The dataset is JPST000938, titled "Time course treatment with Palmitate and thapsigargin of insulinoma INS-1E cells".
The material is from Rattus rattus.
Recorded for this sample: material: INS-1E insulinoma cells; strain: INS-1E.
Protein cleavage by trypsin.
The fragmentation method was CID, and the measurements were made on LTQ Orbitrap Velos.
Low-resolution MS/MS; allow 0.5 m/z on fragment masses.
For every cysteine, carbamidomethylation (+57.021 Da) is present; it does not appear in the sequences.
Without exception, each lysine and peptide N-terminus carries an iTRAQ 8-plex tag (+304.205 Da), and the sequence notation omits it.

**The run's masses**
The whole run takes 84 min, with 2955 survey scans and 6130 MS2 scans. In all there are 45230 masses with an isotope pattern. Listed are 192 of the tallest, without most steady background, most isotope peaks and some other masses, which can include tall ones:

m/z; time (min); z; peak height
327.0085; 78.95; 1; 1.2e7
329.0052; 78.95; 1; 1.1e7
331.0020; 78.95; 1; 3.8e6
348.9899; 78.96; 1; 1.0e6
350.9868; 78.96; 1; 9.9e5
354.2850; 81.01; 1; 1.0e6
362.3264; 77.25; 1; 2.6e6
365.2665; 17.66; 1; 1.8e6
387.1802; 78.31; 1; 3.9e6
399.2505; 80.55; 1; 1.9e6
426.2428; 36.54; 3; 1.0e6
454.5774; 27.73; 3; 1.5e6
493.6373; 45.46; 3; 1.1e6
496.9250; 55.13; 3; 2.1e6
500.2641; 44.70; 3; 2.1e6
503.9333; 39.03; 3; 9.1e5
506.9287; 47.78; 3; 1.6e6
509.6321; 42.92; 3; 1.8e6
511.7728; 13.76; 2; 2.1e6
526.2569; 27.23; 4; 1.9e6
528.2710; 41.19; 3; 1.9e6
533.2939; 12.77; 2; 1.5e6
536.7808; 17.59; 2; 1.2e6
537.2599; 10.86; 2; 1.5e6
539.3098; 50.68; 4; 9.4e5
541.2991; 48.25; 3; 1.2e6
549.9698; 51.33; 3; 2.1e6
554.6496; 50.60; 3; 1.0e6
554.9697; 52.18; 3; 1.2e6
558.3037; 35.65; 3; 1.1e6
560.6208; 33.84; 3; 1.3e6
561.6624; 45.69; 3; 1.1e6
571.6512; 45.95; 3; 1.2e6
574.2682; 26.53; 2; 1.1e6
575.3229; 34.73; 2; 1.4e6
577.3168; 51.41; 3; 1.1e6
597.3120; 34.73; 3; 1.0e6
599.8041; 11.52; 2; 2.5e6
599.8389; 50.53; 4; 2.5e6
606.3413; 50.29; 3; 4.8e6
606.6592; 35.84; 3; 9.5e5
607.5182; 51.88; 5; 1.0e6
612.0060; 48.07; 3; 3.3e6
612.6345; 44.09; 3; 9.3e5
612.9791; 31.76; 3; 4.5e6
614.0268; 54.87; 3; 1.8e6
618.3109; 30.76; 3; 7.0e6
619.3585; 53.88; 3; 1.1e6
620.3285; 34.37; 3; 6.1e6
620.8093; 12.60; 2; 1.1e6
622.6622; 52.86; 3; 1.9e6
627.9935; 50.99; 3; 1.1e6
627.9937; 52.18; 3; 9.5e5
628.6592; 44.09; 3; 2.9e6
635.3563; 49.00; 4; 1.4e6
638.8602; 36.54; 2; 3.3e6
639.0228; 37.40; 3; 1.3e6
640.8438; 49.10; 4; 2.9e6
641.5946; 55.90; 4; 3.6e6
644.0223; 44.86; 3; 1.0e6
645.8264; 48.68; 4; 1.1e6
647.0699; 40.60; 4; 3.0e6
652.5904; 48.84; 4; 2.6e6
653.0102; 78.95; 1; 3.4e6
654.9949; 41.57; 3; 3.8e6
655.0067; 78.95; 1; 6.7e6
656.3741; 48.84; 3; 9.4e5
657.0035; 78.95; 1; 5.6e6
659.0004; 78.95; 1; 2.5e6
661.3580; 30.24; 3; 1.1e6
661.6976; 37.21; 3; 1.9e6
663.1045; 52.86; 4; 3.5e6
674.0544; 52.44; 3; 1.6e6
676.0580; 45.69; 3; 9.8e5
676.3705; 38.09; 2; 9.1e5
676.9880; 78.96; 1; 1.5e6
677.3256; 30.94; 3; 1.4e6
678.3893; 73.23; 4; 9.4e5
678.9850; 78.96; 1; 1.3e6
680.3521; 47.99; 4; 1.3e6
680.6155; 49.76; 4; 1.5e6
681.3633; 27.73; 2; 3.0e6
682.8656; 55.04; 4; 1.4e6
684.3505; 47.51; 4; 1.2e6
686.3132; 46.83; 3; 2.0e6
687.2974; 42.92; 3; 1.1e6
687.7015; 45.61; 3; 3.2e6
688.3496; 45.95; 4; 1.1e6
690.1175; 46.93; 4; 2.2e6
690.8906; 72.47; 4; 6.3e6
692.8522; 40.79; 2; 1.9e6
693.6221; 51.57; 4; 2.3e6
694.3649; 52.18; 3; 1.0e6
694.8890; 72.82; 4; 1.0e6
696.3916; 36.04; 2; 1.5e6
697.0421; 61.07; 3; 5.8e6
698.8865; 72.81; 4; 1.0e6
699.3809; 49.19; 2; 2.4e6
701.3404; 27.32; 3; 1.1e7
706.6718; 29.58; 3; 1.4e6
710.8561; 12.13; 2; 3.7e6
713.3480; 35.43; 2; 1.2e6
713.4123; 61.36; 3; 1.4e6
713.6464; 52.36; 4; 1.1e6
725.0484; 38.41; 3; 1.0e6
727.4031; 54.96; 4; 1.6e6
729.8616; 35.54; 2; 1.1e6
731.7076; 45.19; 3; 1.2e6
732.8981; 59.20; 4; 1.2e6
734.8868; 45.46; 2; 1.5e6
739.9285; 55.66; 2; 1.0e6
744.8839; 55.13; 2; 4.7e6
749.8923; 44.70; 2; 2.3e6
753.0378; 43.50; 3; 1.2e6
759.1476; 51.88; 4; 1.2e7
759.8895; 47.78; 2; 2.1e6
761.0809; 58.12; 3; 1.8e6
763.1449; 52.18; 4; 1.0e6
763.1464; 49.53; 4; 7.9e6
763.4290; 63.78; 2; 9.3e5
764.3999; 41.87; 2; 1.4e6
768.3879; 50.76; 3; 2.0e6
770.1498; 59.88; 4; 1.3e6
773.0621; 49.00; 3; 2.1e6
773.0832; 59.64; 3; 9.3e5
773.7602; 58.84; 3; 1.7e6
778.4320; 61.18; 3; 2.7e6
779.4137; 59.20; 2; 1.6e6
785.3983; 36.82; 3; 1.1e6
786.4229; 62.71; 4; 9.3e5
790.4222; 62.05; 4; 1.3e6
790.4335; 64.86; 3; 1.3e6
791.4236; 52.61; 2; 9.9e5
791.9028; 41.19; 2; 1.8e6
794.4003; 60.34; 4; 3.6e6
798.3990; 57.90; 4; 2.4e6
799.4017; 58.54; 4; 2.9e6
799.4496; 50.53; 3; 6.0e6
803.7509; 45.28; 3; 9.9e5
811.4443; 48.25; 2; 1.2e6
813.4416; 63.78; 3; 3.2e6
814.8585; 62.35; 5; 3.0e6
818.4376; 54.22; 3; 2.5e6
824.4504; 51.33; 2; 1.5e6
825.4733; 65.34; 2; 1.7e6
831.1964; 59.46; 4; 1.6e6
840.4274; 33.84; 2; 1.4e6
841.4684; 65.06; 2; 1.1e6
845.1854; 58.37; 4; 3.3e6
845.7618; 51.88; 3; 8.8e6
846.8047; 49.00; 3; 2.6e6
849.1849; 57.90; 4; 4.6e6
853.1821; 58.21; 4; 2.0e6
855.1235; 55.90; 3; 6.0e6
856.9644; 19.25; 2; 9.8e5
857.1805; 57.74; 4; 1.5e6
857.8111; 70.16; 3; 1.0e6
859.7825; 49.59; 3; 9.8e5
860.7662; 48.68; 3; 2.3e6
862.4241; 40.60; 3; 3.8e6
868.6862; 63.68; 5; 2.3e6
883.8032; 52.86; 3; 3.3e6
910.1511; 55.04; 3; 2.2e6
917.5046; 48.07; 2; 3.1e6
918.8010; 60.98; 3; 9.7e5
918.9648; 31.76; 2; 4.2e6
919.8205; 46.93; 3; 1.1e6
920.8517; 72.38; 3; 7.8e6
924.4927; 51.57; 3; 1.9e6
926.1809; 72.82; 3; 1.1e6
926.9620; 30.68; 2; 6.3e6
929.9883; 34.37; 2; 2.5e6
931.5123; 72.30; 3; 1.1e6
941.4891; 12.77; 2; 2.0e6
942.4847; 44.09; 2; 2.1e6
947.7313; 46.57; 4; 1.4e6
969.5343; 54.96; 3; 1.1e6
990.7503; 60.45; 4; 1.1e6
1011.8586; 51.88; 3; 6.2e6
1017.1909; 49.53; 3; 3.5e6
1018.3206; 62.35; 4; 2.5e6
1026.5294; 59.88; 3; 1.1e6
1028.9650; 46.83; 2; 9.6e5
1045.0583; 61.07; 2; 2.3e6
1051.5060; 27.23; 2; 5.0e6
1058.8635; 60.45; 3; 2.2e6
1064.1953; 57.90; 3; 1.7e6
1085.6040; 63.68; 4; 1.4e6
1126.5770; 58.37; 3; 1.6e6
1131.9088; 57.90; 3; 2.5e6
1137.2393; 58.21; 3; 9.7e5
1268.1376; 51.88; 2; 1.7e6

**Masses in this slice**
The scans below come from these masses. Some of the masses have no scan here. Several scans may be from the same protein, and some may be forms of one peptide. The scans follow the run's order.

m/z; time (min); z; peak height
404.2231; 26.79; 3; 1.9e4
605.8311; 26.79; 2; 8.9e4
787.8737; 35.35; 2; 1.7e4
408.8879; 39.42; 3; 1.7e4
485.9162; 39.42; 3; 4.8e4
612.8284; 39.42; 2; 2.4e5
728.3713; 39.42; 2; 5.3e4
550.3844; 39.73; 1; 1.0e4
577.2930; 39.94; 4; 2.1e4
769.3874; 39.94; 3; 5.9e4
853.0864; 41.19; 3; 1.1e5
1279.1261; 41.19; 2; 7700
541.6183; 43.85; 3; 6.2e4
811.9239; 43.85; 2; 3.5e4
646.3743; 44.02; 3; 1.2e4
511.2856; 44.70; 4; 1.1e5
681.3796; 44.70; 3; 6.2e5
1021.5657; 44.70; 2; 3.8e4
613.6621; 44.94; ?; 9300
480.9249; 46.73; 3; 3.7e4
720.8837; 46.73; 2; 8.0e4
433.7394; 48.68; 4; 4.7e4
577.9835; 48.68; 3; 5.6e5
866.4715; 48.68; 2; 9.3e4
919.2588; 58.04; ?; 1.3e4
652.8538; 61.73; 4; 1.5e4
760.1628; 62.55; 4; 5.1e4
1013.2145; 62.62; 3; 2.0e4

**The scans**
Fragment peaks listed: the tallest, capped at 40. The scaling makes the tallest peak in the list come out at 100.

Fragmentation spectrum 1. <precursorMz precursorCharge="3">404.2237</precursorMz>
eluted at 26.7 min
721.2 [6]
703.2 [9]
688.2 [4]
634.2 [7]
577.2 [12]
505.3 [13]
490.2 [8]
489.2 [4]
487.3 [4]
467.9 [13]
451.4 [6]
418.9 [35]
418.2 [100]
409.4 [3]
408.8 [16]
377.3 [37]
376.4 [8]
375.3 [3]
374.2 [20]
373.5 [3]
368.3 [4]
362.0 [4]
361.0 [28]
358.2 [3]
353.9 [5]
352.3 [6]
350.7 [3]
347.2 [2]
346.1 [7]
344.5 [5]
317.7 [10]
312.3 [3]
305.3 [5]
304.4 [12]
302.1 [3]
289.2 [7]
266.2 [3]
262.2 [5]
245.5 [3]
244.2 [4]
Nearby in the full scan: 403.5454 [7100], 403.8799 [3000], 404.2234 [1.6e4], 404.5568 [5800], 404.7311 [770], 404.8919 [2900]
Hits:
#1 SLESIDSR, 0.99
Annotation: y_2 +SR (262.2) | y_3 +D (377.3) | y_4 +I (490.2) | y_4²⁺ (245.5) | y_5 +S (577.2) | y_5²⁺ (289.2) | b_2 +SL (505.3) | b_3 +E (634.2) | b_3²⁺ (317.7) | b_4²⁺ +S (361.0) | b_5²⁺ +I (418.2) | b_2-H2O (487.3) | b_5-H2O²⁺ (408.8)

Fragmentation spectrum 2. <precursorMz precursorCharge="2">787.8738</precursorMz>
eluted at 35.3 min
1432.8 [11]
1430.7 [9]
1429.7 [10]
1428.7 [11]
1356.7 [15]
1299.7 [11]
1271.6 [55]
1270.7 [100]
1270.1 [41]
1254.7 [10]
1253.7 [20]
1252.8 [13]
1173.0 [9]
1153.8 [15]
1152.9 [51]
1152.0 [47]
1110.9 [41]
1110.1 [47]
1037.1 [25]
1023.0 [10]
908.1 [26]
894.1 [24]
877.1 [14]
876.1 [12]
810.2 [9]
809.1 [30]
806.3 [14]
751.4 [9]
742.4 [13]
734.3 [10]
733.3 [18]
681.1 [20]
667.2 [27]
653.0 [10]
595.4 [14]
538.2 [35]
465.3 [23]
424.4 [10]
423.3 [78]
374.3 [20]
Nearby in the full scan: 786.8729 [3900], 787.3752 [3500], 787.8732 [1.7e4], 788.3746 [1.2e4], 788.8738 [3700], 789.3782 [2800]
Hits:
#1 CSEQVEDFTR, 0.99
Annotation: y_3 +FTR (423.3) | y_4 +D (538.2) | y_5 +E (667.2) | y_7 +QV (894.1) | y_9 +SE (1110.1) | b_1 +C (465.3) | b_3 +SE (681.1) | b_4 +Q (809.1) | b_5 +V (908.1) | b_6 +E (1037.1) | a_3 (653.0) | y_3 13C (424.4) | b_4 13C (810.2) | y_9 13C (1110.9)

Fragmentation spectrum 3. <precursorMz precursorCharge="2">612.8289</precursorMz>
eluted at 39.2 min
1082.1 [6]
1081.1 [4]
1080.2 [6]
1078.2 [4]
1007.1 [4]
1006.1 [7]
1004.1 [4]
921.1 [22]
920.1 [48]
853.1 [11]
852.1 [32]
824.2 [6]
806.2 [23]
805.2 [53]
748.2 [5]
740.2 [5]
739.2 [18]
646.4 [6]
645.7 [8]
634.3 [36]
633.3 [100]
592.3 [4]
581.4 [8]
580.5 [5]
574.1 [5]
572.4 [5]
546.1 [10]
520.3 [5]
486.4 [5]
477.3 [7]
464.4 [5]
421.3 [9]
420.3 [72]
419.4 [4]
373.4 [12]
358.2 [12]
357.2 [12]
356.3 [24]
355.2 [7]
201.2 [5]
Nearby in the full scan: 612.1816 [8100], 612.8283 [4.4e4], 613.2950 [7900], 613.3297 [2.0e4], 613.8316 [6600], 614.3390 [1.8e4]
Hits:
#1 N[+0.9840]GDFLPTR, 0.98
Annotation: y_3 +PTR (373.4) | y_4 +L (486.4) | y_5 +F (633.3) | y_6 +D (748.2) | y_7 +G (805.2) | b_1 +N[+0.9840] (420.3) | b_2 +G (477.3) | b_3 +D (592.3) | b_4 +F (739.2) | b_5 +L (852.1) | y_3-H2O (355.2) | y_3-NH3 (356.3) | b_3-H2O (574.1) | b_1 13C (421.3) | y_5 13C (634.3) | b_4 13C (740.2) | y_7 13C (806.2) | b_5 13C (853.1)

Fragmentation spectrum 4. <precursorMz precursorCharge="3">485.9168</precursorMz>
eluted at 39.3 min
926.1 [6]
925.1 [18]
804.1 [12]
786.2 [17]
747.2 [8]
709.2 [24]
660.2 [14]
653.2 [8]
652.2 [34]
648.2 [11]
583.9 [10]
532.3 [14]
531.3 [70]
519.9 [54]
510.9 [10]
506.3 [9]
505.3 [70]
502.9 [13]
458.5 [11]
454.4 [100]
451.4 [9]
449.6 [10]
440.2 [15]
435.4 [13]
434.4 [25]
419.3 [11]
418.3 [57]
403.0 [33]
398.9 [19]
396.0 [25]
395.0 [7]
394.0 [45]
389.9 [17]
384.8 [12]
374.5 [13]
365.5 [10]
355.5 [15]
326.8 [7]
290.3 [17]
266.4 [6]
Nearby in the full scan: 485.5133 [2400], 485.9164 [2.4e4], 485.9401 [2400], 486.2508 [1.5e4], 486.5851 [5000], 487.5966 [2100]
Hits:
#1 EAFGSELQDR, 0.99
Annotation: y_2 +DR (290.3) | y_3 +Q (418.3) | y_4 +L (531.3) | y_4²⁺ (266.4) | y_5 +E (660.2) | y_6 +S (747.2) | y_6²⁺ (374.5) | y_7²⁺ +G (403.0) | b_1 +E (434.4) | b_2 +A (505.3) | b_3 +F (652.2) | b_3²⁺ (326.8) | b_4 +G (709.2) | b_5²⁺ +S (398.9) | b_7²⁺ +EL (519.9) | b_8²⁺ +Q (583.9) | y_9-H2O²⁺ (502.9) | b_6-H2O²⁺ (454.4) | b_7-H2O²⁺ (510.9) | y_3 13C (419.3) | b_2 13C (506.3) | y_4 13C (532.3) | b_3 13C (653.2)

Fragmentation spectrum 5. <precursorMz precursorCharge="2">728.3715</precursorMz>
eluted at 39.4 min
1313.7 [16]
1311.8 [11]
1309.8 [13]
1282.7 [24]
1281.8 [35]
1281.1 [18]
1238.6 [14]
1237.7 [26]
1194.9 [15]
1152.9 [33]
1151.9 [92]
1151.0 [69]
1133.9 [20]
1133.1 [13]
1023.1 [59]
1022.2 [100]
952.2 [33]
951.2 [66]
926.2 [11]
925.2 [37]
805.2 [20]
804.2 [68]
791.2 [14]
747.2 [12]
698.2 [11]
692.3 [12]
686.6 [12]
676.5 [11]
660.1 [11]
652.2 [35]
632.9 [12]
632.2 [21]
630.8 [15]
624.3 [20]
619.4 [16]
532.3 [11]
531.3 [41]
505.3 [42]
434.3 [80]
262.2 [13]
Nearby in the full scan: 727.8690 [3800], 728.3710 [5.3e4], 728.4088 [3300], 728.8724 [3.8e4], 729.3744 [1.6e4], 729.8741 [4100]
The same neutral mass as scan 4, in a different charge state and at about the same time. Shared peaks include scan 4's b_1, b_2, b_3, y_4, y_5 and y_6.
Hits:
#1 EAFGSELQDR, 0.99
Annotation: y_4 (531.3) | y_5 +E (660.1) | y_6 +S (747.2) | y_7 +G (804.2) | y_8 +F (951.2) | y_9 +A (1022.2) | b_1 +E (434.3) | b_2 +A (505.3) | b_3 +F (652.2) | b_6 +GSE (925.2) | a_3 (624.3) | y_4 13C (532.3) | y_7 13C (805.2) | b_6 13C (926.2) | y_8 13C (952.2) | y_9 13C (1023.1)

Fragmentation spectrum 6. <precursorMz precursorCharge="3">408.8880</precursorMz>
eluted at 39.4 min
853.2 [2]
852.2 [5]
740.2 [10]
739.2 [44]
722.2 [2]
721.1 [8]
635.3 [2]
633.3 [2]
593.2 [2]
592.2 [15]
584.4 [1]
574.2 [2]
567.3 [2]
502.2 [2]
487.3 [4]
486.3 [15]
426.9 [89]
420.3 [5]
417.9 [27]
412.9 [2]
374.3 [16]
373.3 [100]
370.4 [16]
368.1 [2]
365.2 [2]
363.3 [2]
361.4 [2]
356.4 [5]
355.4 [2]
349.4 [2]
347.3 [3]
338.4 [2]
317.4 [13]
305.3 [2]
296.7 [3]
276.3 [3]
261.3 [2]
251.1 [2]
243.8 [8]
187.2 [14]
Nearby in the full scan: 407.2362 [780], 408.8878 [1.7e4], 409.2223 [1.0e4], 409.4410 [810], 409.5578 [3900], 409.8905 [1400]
Same neutral mass as scan 3, at another charge and at about the same time. Shared peaks include scan 3's b_1, b_3, b_4, y_3 and y_4.
Hits:
#1 N[+0.9840]GDFLPTR, 0.99
Annotation: y_2 +TR (276.3) | y_3 +P (373.3) | y_3²⁺ (187.2) | y_4 +L (486.3) | y_4²⁺ (243.8) | y_5²⁺ +F (317.4) | b_1 +N[+0.9840] (420.3) | b_3 +GD (592.2) | b_4 +F (739.2) | b_4²⁺ (370.4) | b_5²⁺ +L (426.9) | b_4-H2O²⁺ (361.4) | b_5-H2O²⁺ (417.9) | y_3 13C (374.3) | y_4 13C (487.3) | b_3 13C (593.2) | b_4 13C (740.2)

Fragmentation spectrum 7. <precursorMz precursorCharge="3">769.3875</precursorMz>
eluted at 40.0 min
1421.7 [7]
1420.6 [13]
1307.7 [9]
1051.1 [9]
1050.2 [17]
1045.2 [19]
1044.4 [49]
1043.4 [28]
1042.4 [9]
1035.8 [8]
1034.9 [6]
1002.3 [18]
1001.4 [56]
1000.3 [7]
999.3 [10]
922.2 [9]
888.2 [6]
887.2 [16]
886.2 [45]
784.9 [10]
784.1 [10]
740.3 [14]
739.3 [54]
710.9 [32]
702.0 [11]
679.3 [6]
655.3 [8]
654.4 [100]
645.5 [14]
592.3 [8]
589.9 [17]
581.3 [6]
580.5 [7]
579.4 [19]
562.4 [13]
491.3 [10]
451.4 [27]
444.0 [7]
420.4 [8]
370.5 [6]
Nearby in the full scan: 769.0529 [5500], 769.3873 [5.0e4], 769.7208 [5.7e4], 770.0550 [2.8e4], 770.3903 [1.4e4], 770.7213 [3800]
Hits:
#1 DATSNEQQELFCQK, 0.99
Annotation: y_1 +K (451.4) | y_2 +Q (579.4) | y_3 +C (739.3) | y_3²⁺ (370.5) | y_4 +F (886.2) | y_4²⁺ (444.0) | y_5 +L (999.3) | b_1 +D (420.4) | b_2 +A (491.3) | b_3 +T (592.3) | b_4 +S (679.3) | b_6 +NE (922.2) | b_7 +Q (1050.2) | b_8²⁺ +Q (589.9) | b_9 +E (1307.7) | b_9²⁺ (654.4) | b_10 +L (1420.6) | b_10²⁺ (710.9) | b_11²⁺ +F (784.1) | y_2-NH3 (562.4) | b_9-H2O²⁺ (645.5) | b_10-H2O²⁺ (702.0) | y_2 13C (580.5) | y_3 13C (740.3) | y_4 13C (887.2) | y_5 13C (1000.3) | b_7 13C (1051.1) | b_10 13C (1421.7)

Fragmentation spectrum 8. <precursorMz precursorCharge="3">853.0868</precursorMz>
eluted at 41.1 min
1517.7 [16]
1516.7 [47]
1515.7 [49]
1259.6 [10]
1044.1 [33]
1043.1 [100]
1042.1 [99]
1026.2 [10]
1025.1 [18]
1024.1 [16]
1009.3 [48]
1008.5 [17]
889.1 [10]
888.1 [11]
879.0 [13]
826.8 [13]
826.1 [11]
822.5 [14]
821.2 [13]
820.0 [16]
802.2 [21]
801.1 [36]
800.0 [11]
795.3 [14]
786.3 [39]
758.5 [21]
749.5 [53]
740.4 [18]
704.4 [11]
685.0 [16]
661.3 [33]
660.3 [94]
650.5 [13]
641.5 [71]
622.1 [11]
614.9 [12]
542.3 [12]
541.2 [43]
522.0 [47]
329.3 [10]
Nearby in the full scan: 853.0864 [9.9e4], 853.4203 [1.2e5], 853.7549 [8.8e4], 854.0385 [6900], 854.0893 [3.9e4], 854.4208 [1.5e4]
Hits:
#1 ANGLPSGPETASEPGSPYPDGPR, 0.90
Annotation: y_3 +GPR (329.3) | y_5 +PD (541.2) | y_6 +Y (704.4) | y_7 +P (801.1) | b_4 (660.3) | b_10²⁺ (614.9) | b_11²⁺ +A (650.5) | b_13 +SE (1515.7) | b_13²⁺ (758.5) | b_16²⁺ +PGS (879.0) | b_18²⁺ +PY (1009.3) | y_16-H2O²⁺ (820.0) | b_11-H2O²⁺ (641.5) | b_12-H2O²⁺ (685.0) | b_13-H2O²⁺ (749.5) | b_15-H2O²⁺ or b_15-NH3²⁺ (826.8) | y_5 13C (542.3) | b_4 13C (661.3) | y_7 13C (802.2) | b_13 13C (1516.7)

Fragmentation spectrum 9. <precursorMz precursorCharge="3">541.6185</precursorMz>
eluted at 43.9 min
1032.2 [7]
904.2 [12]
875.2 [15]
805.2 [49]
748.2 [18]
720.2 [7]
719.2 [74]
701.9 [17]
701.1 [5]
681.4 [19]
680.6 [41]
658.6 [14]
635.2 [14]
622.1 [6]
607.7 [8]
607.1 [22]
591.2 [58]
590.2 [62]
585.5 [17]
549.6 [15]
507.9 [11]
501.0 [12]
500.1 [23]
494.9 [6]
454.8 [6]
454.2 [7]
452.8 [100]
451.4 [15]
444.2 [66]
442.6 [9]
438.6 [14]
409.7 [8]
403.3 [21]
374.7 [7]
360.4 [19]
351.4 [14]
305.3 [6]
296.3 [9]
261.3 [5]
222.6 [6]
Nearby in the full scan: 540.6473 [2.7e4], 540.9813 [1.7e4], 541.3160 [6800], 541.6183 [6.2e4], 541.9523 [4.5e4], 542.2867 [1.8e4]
Hits:
#1 SQDLGVQFPGDR, 0.99
Annotation: y_4 (444.2) | y_4²⁺ (222.6) | y_5²⁺ +F (296.3) | y_6 +Q (719.2) | y_6²⁺ (360.4) | y_7²⁺ +V (409.7) | y_8 +G (875.2) | y_8²⁺ (438.6) | y_9²⁺ +L (494.9) | b_3 +SQD (635.2) | b_4 +L (748.2) | b_4²⁺ (374.7) | b_5 +G (805.2) | b_5²⁺ (403.3) | b_6 +V (904.2) | b_6²⁺ (452.8) | b_7 +Q (1032.2) | b_8²⁺ +F (590.2) | y_6-H2O (701.1) | b_7-H2O²⁺ (507.9) | a_3 or y_11-H2O²⁺ (607.1) | y_6 13C (720.2)

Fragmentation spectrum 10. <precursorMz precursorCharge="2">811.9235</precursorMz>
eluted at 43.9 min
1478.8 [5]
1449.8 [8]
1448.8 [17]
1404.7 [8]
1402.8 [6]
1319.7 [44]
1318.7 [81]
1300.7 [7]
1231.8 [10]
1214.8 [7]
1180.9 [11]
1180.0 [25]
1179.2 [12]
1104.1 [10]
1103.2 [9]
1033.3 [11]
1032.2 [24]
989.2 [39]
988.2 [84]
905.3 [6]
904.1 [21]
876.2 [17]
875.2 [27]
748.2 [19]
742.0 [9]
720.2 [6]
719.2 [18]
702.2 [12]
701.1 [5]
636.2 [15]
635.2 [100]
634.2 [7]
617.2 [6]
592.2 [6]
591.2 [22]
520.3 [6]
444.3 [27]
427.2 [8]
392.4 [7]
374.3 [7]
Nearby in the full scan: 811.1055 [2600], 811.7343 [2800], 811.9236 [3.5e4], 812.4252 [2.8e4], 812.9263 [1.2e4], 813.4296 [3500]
The same neutral mass as scan 9, at another charge and at about the same time. Shared peaks include that scan's b_3, b_4, b_6, b_7, y_4, y_6 and y_8.
Hits:
#1 SQDLGVQFPGDR, 0.99
Annotation: y_4 (444.3) | y_5 +F (591.2) | y_6 +Q (719.2) | y_8 +GV (875.2) | y_9 +L (988.2) | y_10 +D (1103.2) | b_2 +SQ (520.3) | b_3 +D (635.2) | b_4 +L (748.2) | b_6 +GV (904.1) | b_7 +Q (1032.2) | b_11 (1448.8) | y_6-H2O (701.1) | y_6-NH3 (702.2) | b_3-H2O (617.2) | y_5 13C (592.2) | b_3 13C (636.2) | y_8 13C (876.2) | b_6 13C (905.3) | y_9 13C (989.2) | b_7 13C (1033.3) | b_11 13C (1449.8)

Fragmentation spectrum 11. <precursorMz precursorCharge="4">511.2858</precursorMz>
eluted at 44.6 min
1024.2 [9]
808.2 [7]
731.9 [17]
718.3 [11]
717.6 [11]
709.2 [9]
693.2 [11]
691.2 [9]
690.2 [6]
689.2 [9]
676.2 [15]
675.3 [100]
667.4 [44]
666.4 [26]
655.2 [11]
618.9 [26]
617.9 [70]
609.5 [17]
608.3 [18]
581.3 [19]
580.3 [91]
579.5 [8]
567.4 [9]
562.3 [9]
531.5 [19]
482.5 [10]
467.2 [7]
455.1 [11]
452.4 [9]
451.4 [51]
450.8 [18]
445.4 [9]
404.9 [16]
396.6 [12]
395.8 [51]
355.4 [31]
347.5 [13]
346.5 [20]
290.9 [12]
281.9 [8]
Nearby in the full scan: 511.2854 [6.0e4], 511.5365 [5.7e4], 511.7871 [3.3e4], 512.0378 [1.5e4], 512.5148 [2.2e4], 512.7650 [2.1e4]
Hits:
#1 GM[+15.9949]VTVTDPDLIEK, 0.99
Annotation: y_1 +K (451.4) | y_2²⁺ +E (290.9) | y_3 +I (693.2) | y_7²⁺ (567.4) | y_8²⁺ +T (617.9) | y_9²⁺ +V (667.4) | y_10²⁺ +T (718.3) | b_3 +GM[+15.9949]V (608.3) | b_4²⁺ +T (355.4) | b_5 +V (808.2) | b_6²⁺ +T (455.1) | b_10²⁺ (675.3) | b_11²⁺ +I (731.9) | y_2-H2O (562.3) | y_2-H2O²⁺ (281.9) | b_10-H2O²⁺ (666.4) | y_2 or a_3 (580.3) | b_4 or y_10-H2O²⁺ (709.2) | y_1 13C (452.4)

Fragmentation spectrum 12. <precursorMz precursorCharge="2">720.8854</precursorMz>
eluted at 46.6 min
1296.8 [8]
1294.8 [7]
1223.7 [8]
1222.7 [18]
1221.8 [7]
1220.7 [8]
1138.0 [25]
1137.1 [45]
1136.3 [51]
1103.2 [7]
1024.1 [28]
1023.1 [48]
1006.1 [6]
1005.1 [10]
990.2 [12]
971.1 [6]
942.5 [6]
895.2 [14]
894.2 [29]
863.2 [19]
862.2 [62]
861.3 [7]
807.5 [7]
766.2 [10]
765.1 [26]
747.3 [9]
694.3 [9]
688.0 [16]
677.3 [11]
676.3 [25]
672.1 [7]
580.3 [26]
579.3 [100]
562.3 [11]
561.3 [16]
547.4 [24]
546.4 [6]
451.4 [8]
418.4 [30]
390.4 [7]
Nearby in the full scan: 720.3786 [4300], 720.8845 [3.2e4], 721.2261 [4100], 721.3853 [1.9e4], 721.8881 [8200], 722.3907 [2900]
Hits:
#1 LEEADQLYR, 0.99
Annotation: y_4 (579.3) | y_5 +D (694.3) | y_6 +A (765.1) | y_7 +E (894.2) | y_8 +E (1023.1) | b_1 +L (418.4) | b_2 +E (547.4) | b_3 +E (676.3) | b_4 +A (747.3) | b_5 +D (862.2) | b_6 +Q (990.2) | b_7 +L (1103.2) | a_1 (390.4) | y_4 13C (580.3) | b_3 13C (677.3) | y_6 13C (766.2) | b_5 13C (863.2) | y_7 13C (895.2) | y_8 13C (1024.1)

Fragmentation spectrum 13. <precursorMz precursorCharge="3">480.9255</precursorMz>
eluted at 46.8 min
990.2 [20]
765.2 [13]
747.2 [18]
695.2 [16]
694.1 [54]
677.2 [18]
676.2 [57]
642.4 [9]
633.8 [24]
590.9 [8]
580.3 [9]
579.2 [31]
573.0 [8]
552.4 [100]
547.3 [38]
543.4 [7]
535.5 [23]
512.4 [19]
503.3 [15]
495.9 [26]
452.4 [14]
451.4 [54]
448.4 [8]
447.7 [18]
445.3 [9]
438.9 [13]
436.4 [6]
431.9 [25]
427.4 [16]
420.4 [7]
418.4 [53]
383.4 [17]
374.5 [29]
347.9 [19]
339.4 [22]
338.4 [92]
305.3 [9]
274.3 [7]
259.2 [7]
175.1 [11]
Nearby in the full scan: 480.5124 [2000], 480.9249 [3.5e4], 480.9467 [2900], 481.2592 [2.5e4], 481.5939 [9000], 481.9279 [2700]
Same neutral mass as scan 12, in a different charge state and at about the same time. Shared peaks include scan 12's b_1, b_2, b_3, y_4, y_5 and y_6.
Hits:
#1 LEEADQLYR, 0.99
Annotation: y_1 +R (175.1) | y_3 +LY (451.4) | y_4 +Q (579.2) | y_5 +D (694.1) | y_5²⁺ (347.9) | y_6 +A (765.2) | y_6²⁺ (383.4) | y_7²⁺ +E (447.7) | y_8²⁺ +E (512.4) | b_1 +L (418.4) | b_2 +E (547.3) | b_2²⁺ (274.3) | b_3 +E (676.2) | b_5²⁺ +AD (431.9) | b_6²⁺ +Q (495.9) | b_7²⁺ +L (552.4) | b_8²⁺ +Y (633.8) | y_7-H2O²⁺ (438.9) | y_8-H2O²⁺ (503.3) | b_7-H2O²⁺ (543.4) | b_4²⁺ or y_6-H2O²⁺ (374.5) | y_3 13C (452.4) | y_4 13C (580.3) | b_3 13C (677.2) | y_5 13C (695.2)

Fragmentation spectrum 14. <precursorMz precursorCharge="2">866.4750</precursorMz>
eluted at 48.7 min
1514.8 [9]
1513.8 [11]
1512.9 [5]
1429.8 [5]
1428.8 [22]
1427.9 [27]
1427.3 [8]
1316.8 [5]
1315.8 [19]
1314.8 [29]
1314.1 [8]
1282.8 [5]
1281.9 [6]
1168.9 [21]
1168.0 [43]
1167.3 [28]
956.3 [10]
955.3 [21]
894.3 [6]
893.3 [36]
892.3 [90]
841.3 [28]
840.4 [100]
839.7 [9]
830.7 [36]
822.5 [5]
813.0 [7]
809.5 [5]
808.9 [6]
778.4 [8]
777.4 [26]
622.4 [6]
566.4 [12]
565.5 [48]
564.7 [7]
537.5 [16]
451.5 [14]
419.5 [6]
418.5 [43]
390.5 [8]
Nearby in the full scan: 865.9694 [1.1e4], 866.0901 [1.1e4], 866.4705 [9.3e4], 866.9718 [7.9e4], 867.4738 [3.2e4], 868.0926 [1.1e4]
Hits:
#1 LFPDDPYEK, 0.99
Annotation: y_1 +K (451.5) | y_4 +PYE (840.4) | y_5 +D (955.3) | y_7 +PD (1168.0) | y_8 +F (1314.8) | b_1 +L (418.5) | b_2 +F (565.5) | b_4 +PD (777.4) | b_5 +D (892.3) | b_8 +PYE (1281.9) | y_4-H2O (822.5) | a_1 (390.5) | a_2 (537.5) | b_1 13C (419.5) | b_2 13C (566.4) | b_4 13C (778.4) | y_4 13C (841.3) | b_5 13C (893.3) | y_5 13C (956.3) | y_7 13C (1168.9) | b_8 13C (1282.8) | y_8 13C (1315.8)

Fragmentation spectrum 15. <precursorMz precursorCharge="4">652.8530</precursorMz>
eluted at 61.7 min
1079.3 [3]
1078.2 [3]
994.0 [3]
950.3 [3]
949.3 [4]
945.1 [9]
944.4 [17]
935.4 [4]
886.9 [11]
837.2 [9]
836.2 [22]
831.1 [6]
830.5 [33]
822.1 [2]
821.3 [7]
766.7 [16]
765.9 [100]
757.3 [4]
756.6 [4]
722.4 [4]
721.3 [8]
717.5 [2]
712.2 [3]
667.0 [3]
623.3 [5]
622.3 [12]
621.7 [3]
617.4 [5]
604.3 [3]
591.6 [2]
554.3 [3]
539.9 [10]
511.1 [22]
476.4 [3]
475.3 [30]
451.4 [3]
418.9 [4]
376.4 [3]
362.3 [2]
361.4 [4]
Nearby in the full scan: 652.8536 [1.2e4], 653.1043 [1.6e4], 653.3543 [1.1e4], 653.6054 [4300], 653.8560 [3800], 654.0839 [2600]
Hits:
#1 AVFVDLEPTVIDEIRN[+0.9840]GPYR, 0.80
Annotation: y_10²⁺ (617.4) | y_11²⁺ +V (667.0) | y_12²⁺ +T (717.5) | y_13²⁺ +P (765.9) | y_13³⁺ (511.1) | y_14²⁺ +E (830.5) | y_15²⁺ +L (886.9) | y_16²⁺ +D (944.4) | y_17²⁺ +V (994.0) | b_3 +AVF (622.3) | b_4 +V (721.3) | b_5 +D (836.2) | b_6 +L (949.3) | b_7²⁺ +E (539.9) | b_3-H2O (604.3) | b_2 or b_6²⁺ (475.3) | b_3 13C (623.3) | b_4 13C (722.4) | b_5 13C (837.2) | b_6 13C (950.3)

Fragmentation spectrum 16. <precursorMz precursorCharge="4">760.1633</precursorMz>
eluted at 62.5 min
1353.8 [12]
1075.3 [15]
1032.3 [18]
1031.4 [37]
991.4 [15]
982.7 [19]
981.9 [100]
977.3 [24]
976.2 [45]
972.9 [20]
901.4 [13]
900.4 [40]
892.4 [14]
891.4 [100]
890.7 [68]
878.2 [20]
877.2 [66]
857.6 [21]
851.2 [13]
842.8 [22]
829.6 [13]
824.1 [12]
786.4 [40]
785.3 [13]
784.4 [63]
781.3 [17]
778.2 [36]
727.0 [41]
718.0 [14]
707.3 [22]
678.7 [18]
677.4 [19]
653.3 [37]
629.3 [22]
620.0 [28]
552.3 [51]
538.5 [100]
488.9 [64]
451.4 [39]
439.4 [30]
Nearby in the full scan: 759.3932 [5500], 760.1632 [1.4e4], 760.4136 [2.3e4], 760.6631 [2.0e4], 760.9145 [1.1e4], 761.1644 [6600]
Hits:
#1 DSTVAVVVYDITNVNSFQQTTK, 0.99
Annotation: y_1 +K (451.4) | y_2 +T (552.3) | y_3 +T (653.3) | y_4 +Q (781.3) | y_8²⁺ (629.3) | y_9²⁺ +V (678.7) | y_11²⁺ +TN (786.4) | y_12²⁺ +I (842.8) | y_13²⁺ +D (900.4) | y_14²⁺ +Y (981.9) | y_15²⁺ +V (1031.4) | b_4 (707.3) | b_5 +A (778.2) | b_6 +V (877.2) | b_6²⁺ (439.4) | b_7 +V (976.2) | b_8 +V (1075.3) | b_10 +YD (1353.8) | b_10²⁺ (677.4) | b_12²⁺ +IT (784.4) | b_14²⁺ +NV (890.7) | b_16²⁺ +NS (991.4) | y_14-H2O²⁺ (972.9) | b_6 13C (878.2) | b_7 13C (977.3)

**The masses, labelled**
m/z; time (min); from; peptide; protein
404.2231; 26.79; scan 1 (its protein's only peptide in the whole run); SLESIDSR; Rpl30l1 (rests on one peptide)
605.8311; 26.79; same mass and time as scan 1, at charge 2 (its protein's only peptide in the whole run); SLESIDSR; Rpl30l1 (rests on one peptide)
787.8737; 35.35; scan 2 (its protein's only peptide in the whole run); CSEQVEDFTR; Cmc1 (rests on one peptide)
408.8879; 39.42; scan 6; N[+0.9840]GDFLPTR; Psmd4
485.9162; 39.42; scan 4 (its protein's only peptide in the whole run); EAFGSELQDR; Ears2 (rests on one peptide)
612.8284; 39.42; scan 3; N[+0.9840]GDFLPTR; Psmd4
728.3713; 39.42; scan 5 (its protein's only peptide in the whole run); EAFGSELQDR; Ears2 (rests on one peptide)
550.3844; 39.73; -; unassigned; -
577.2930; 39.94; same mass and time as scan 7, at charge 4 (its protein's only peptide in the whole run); DATSNEQQELFCQK; Ppp2r5a (rests on one peptide)
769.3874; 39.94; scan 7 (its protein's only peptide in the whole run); DATSNEQQELFCQK; Ppp2r5a (rests on one peptide)
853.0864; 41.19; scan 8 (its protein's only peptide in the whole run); ANGLPSGPETASEPGSPYPDGPR; Plekha6 (rests on one peptide)
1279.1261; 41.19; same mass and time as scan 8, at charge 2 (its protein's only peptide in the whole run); ANGLPSGPETASEPGSPYPDGPR; Plekha6 (rests on one peptide)
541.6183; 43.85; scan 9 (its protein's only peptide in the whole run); SQDLGVQFPGDR; Cic (rests on one peptide)
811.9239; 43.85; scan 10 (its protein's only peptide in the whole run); SQDLGVQFPGDR; Cic (rests on one peptide)
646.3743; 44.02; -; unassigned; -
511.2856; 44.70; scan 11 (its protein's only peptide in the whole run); GM[+15.9949]VTVTDPDLIEK; Uba6 (rests on one peptide)
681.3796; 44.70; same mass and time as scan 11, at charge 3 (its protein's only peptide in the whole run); GM[+15.9949]VTVTDPDLIEK; Uba6 (rests on one peptide)
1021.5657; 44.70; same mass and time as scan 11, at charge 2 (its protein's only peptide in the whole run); GM[+15.9949]VTVTDPDLIEK; Uba6 (rests on one peptide)
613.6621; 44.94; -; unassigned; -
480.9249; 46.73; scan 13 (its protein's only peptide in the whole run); LEEADQLYR; Tmtc3 (rests on one peptide)
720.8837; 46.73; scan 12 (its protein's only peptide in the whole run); LEEADQLYR; Tmtc3 (rests on one peptide)
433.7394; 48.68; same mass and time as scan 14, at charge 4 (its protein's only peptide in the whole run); LFPDDPYEK; Gsto1 (rests on one peptide)
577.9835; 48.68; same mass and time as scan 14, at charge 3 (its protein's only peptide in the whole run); LFPDDPYEK; Gsto1 (rests on one peptide)
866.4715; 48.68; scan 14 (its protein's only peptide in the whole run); LFPDDPYEK; Gsto1 (rests on one peptide)
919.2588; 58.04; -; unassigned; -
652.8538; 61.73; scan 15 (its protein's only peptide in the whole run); AVFVDLEPTVIDEIRN[+0.9840]GPYR (uncertain); Tuba4a, if the peptide is right (rests on one peptide)
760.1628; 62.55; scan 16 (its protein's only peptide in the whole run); DSTVAVVVYDITNVNSFQQTTK; Rab6a (rests on one peptide)
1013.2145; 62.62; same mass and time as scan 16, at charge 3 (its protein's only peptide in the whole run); DSTVAVVVYDITNVNSFQQTTK; Rab6a (rests on one peptide)